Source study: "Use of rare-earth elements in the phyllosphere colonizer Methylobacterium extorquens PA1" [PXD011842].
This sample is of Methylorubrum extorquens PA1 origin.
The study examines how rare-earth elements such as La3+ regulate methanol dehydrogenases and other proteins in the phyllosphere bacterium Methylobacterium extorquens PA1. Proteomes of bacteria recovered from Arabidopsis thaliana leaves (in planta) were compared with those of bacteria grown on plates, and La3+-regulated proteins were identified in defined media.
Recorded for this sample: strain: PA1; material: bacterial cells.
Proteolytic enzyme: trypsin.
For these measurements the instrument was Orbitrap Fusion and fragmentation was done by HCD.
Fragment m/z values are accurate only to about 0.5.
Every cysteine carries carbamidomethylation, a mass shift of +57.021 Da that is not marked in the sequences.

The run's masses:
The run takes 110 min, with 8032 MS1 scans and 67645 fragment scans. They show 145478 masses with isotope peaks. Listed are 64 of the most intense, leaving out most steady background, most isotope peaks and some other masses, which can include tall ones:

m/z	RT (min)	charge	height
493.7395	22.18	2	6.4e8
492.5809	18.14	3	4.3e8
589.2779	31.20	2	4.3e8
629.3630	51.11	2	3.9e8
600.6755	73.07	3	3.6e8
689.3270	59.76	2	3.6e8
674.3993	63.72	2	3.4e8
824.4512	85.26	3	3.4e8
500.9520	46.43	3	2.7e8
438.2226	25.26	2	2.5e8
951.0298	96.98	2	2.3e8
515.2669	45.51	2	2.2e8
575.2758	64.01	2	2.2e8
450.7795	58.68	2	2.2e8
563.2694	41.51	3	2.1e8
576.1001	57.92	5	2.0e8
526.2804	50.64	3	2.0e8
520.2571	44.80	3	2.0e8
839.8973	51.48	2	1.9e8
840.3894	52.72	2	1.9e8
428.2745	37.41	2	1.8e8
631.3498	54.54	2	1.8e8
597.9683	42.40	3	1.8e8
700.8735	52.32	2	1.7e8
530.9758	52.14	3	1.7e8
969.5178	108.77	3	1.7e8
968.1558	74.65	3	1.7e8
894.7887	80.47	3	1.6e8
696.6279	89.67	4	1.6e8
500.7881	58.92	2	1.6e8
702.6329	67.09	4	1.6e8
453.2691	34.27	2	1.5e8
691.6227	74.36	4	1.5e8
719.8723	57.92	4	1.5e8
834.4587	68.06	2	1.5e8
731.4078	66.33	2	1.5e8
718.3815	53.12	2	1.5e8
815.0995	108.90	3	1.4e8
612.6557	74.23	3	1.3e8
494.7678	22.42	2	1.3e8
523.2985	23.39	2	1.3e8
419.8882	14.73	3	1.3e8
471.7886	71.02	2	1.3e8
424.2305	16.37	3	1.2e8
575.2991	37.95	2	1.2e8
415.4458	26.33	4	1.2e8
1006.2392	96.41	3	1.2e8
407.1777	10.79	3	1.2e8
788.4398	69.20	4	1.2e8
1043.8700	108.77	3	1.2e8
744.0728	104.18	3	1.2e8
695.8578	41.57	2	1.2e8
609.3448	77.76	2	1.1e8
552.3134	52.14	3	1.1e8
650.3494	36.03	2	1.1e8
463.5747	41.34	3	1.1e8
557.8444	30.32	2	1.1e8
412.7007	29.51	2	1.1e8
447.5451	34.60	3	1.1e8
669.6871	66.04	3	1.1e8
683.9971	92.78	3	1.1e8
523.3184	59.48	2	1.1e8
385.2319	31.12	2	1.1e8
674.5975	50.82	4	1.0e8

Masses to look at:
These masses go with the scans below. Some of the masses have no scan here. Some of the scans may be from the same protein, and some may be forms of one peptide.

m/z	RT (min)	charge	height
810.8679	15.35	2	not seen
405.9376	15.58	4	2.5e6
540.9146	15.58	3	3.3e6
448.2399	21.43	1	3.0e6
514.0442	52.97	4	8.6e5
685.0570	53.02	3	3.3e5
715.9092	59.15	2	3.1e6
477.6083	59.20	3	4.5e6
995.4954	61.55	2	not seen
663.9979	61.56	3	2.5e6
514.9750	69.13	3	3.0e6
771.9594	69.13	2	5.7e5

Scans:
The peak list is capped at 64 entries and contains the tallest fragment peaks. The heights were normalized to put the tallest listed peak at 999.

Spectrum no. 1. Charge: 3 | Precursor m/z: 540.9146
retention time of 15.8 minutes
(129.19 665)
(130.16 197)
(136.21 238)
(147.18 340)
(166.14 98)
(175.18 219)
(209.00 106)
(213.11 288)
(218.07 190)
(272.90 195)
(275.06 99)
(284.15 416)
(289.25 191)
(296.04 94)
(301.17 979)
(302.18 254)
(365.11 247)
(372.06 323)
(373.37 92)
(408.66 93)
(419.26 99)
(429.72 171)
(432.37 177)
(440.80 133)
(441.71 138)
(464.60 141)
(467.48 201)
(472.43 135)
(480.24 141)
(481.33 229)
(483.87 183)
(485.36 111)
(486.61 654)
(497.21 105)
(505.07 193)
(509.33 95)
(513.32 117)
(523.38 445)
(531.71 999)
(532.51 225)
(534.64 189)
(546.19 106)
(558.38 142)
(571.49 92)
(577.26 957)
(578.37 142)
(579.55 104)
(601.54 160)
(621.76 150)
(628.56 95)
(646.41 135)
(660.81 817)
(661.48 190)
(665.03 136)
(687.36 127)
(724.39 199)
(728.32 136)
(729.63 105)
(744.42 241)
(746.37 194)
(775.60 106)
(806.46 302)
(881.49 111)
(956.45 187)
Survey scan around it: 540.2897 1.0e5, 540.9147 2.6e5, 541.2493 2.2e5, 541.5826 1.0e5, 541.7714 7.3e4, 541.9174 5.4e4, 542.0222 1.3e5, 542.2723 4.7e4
Best candidate: YHAGEEKNDPDFAK
Posterior probability: 0.99
Protein: Phosphoglycerate kinase (pgk, A9W5A7, Methylorubrum extorquens)
Matched peaks: y1 147.18 | y2 218.07 | y3 365.11 | y4 480.24 | y5 577.26 | y7 806.46 | y12²⁺ 660.81 | y13²⁺ 729.63 | y13³⁺ 486.61 | b2 301.17 | b3 372.06 | b5 558.38 | b6 687.36 | b10²⁺ 571.49 | y1-H2O 129.19 | y5 M+1 578.37

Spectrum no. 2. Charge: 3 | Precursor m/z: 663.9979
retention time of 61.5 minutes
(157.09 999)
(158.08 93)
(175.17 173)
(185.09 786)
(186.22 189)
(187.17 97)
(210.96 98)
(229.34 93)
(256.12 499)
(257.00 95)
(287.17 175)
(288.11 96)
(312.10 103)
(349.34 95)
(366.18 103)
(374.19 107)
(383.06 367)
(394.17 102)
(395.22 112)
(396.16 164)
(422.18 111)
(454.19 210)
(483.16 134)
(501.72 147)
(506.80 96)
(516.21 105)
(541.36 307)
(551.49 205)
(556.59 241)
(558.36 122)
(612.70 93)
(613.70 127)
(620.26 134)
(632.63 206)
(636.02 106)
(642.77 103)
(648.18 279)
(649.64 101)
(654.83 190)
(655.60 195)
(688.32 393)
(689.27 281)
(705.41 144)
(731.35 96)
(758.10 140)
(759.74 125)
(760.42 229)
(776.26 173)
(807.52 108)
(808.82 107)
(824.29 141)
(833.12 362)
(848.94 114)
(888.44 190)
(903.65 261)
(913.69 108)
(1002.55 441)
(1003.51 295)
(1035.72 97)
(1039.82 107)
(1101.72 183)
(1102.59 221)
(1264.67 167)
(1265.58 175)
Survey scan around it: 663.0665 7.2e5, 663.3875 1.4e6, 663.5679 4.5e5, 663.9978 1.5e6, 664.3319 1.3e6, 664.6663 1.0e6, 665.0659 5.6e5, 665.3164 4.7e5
Best candidate: ALAANGDIYVNEAFSAAHR
Posterior probability: 0.99
Protein: Phosphoglycerate kinase (pgk, A9W5A7, Methylorubrum extorquens)
Matched peaks: y1 175.17 | y2 312.10 | y3 383.06 | y4 454.19 | y5 541.36 | y6 688.32 | y8 888.44 | y9 1002.55 | y9²⁺ 501.72 | y10²⁺ 551.49 | y11 1264.67 | y17²⁺ 903.65 | b2 185.09 | b3 256.12 | b11 1102.59 | y3-NH3 366.18 | b13-H2O²⁺ 642.77 | a2 or y1-H2O 157.09 | y9 M+1 1003.51

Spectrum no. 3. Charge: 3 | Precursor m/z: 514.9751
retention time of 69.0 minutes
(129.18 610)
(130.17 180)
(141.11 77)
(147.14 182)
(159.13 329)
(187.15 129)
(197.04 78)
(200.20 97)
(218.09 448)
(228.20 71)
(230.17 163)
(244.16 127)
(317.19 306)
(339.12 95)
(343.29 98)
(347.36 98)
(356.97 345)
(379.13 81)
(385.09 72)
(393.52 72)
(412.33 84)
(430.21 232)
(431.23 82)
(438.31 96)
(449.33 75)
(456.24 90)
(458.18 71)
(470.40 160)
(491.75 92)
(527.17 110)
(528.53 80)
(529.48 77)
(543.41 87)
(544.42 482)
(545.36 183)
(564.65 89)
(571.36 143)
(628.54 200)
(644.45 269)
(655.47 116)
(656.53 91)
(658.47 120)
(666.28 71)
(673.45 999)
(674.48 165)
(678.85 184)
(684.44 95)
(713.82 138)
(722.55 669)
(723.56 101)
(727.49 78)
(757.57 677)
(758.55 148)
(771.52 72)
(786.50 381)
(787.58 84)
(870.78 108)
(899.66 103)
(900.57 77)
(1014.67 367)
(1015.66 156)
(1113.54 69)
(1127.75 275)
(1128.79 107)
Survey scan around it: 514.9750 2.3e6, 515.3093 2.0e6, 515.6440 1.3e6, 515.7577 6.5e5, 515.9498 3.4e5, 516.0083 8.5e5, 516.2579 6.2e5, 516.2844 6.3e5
Best candidate: VSTKIDLLENLVAK
Posterior probability: 0.99
Protein: Phosphoglycerate kinase (pgk, A9W5A7, Methylorubrum extorquens)
Matched peaks: y1 147.14 | y2 218.09 | y3 317.19 | y4 430.21 | y5 544.42 | y6 673.45 | y7 786.50 | y8 899.66 | y9 1014.67 | y10 1127.75 | y10²⁺ 564.65 | y11²⁺ 628.54 | y12²⁺ 678.85 | y13²⁺ 722.55 | b2 187.15 | b6 644.45 | b7 757.57 | b10 1113.54 | y1-H2O 129.18 | y2-H2O 200.20 | y4-H2O 412.33 | y6-H2O 655.47 | a2 159.13 | y4 M+1 431.23 | y5 M+1 545.36 | y6 M+1 674.48 | b7 M+1 758.55 | y7 M+1 787.58 | y9 M+1 1015.66 | y10 M+1 1128.79

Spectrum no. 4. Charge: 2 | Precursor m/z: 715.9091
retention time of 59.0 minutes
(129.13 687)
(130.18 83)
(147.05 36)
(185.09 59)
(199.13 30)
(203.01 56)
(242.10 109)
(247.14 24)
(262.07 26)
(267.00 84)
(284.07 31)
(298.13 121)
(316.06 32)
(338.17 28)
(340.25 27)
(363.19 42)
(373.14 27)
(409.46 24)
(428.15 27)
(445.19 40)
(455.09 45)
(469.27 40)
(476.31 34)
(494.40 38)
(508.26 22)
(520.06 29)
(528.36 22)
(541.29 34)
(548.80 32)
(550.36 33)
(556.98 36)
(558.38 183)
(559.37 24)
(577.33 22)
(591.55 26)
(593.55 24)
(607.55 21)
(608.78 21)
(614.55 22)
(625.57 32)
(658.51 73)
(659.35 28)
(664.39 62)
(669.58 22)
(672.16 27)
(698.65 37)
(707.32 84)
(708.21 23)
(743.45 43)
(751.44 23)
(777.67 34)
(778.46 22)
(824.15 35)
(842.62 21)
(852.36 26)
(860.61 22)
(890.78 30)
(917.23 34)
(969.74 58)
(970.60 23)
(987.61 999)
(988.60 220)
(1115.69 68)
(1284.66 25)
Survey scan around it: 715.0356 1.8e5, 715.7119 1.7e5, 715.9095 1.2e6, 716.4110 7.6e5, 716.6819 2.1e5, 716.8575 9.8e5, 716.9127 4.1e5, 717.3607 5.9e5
Best candidate: DSLKPILSTLSEK
Posterior probability: 0.99
Protein: Phosphoglycerate kinase (pgk, A9W5A7, Methylorubrum extorquens)
Matched peaks: y1 147.05 | y3 363.19 | y4 476.31 | y5 577.33 | y6 664.39 | y9 987.61 | y9²⁺ 494.40 | y10 1115.69 | y10²⁺ 558.38 | y12²⁺ 658.51 | b2 203.01 | b3 316.06 | b5 541.29 | b12 1284.66 | y1-H2O 129.13 | b2-H2O 185.09 | b3-H2O 298.13 | y9 M+1 988.60

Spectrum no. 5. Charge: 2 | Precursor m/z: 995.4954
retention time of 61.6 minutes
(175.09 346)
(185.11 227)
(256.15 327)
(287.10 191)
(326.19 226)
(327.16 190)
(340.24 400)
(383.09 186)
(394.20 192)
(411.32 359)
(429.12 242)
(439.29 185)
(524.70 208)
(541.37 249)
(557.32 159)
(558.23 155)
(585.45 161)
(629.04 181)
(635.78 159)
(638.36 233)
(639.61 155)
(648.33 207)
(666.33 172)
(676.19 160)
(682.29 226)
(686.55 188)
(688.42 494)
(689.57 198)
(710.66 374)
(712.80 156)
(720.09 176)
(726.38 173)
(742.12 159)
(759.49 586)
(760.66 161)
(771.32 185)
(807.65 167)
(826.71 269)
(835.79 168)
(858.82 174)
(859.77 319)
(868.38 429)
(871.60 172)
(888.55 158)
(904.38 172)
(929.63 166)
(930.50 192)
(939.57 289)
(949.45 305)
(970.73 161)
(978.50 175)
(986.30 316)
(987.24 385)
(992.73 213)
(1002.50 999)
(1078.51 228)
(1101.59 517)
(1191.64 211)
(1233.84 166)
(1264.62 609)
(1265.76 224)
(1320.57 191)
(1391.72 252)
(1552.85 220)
The same neutral mass as scan 2, at another charge and at about the same time. The peaks in common include that scan's b3, y1, y3, y5, y6, y8, y9 and y11.
Best candidate: ALAANGDIYVNEAFSAAHR
Posterior probability: 0.99
Protein: Phosphoglycerate kinase (pgk, A9W5A7, Methylorubrum extorquens)
Matched peaks: y1 175.09 | y3 383.09 | y5 541.37 | y6 688.42 | y7 759.49 | y8 888.55 | y9 1002.50 | y10 1101.59 | y11 1264.62 | y16²⁺ 868.38 | b2 185.11 | b3 256.15 | b8 726.38 | precursor-H2O²⁺ 986.30 | y7 M+1 760.66 | y11 M+1 1265.76

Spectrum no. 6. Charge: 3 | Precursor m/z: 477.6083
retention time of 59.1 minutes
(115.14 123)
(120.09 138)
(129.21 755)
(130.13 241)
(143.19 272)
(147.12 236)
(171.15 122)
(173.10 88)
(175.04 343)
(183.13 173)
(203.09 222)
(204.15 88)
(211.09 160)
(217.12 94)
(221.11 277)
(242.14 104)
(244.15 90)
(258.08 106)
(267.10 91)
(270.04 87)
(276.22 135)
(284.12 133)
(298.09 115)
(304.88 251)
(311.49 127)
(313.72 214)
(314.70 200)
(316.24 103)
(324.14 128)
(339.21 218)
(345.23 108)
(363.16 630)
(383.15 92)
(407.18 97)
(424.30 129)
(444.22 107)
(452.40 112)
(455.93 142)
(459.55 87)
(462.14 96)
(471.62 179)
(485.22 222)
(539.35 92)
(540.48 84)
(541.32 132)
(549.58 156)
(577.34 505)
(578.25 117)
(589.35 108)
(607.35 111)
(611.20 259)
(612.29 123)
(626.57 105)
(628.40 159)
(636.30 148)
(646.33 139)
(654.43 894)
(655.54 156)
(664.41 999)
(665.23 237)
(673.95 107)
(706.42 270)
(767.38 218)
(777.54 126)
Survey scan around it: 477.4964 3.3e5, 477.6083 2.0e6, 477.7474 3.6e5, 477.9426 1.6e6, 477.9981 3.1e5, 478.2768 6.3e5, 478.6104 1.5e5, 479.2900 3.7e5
The same neutral mass as scan 4, in a different charge state and at about the same time. Shared peaks include scan 4's b2, b3, b5, y1, y3, y5 and y6.
Best candidate: DSLKPILSTLSEK
Posterior probability: 0.99
Protein: Phosphoglycerate kinase (pgk, A9W5A7, Methylorubrum extorquens)
Matched peaks: y1 147.12 | y2 276.22 | y3 363.16 | y5 577.34 | y6 664.41 | y7 777.54 | b2 203.09 | b3 316.24 | b4 444.22 | b5 541.32 | b6 654.43 | y1-H2O 129.21 | y3-H2O 345.23 | a2 175.04 | y5 M+1 578.25 | b6 M+1 655.54 | y6 M+1 665.23

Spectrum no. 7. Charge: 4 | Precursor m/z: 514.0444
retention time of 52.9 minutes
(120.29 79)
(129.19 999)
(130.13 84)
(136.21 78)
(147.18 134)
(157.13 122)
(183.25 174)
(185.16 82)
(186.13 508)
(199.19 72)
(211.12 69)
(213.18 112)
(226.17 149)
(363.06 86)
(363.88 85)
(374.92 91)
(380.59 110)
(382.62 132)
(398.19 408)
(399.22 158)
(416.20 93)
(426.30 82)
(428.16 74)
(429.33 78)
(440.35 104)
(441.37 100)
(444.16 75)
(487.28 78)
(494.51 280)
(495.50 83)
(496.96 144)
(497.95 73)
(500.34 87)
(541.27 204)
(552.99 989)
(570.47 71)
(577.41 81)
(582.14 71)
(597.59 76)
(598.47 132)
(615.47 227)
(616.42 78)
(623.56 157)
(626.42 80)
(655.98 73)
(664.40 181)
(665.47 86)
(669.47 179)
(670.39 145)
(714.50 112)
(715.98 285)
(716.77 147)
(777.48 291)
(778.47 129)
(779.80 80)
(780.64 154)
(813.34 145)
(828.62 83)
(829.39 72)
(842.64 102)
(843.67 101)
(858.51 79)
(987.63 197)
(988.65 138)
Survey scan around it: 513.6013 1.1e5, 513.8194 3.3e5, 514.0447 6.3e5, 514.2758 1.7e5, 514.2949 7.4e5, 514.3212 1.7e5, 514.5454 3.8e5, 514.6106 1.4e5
Relative to scan 4, the neutral mass is about 622.34 Da heavier. The peaks in common include scan 4's y1, y5, y6, y9 and y9²⁺.
Best candidate: GKPDPKDSLKPILSTLSEK
Posterior probability: 0.99
Protein: Phosphoglycerate kinase (pgk, A9W5A7, Methylorubrum extorquens)
Matched peaks: y1 147.18 | y5 577.41 | y6 664.40 | y7 777.48 | y9 987.63 | y9²⁺ 494.51 | y13²⁺ 715.98 | y15²⁺ 828.62 | y15³⁺ 552.99 | b2 186.13 | b4 398.19 | y1-H2O 129.19 | y6 M+1 665.47 | y7 M+1 778.47 | y9 M+1 988.65

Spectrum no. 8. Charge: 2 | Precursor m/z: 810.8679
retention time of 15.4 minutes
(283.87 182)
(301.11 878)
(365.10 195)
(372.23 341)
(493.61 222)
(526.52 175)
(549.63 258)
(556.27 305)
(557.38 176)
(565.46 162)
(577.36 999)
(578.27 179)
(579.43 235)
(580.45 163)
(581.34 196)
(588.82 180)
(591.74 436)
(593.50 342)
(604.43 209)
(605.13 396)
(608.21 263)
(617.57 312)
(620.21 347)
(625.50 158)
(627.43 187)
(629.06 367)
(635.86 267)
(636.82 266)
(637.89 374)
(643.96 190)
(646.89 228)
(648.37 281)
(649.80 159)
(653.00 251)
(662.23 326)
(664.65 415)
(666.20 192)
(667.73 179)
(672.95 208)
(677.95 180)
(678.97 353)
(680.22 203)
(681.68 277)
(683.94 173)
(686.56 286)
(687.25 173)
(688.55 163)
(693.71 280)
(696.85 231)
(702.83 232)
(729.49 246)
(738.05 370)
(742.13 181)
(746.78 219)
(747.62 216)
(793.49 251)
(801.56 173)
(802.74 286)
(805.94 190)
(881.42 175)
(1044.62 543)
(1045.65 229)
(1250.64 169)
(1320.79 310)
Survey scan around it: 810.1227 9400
Same neutral mass as scan 1, at another charge and at about the same time. The peaks in common include scan 1's b2, b3, b6, y3 and y5.
Best candidate: YHAGEEKNDPDFAK
Posterior probability: 0.99
Protein: Phosphoglycerate kinase (pgk, A9W5A7, Methylorubrum extorquens)
Matched peaks: y3 365.10 | y5 577.36 | y11²⁺ 625.50 | y12 1320.79 | b2 301.11 | b3 372.23 | b6 687.25 | b9 1044.62 | b11²⁺ 629.06 | b13²⁺ 738.05 | y5 M+1 578.27 | b9 M+1 1045.65

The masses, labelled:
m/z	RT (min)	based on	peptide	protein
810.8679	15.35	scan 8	YHAGEEKNDPDFAK	pgk
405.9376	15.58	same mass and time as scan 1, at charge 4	YHAGEEKNDPDFAK	pgk
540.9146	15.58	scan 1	YHAGEEKNDPDFAK	pgk
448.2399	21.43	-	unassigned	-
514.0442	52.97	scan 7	GKPDPKDSLKPILSTLSEK	pgk
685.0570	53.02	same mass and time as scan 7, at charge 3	GKPDPKDSLKPILSTLSEK	pgk
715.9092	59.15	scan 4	DSLKPILSTLSEK	pgk
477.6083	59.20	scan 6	DSLKPILSTLSEK	pgk
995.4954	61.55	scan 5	ALAANGDIYVNEAFSAAHR	pgk
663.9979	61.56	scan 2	ALAANGDIYVNEAFSAAHR	pgk
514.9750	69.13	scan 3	VSTKIDLLENLVAK	pgk
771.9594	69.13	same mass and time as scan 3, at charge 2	VSTKIDLLENLVAK	pgk

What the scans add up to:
- Scans 1, 2, 3, 4, 5, 6, 7 and 8: 5 peptides of Phosphoglycerate kinase (pgk, A9W5A7, Methylorubrum extorquens). These scans cover residues 67-85, 121-153 and 200-213 of its 400 residues.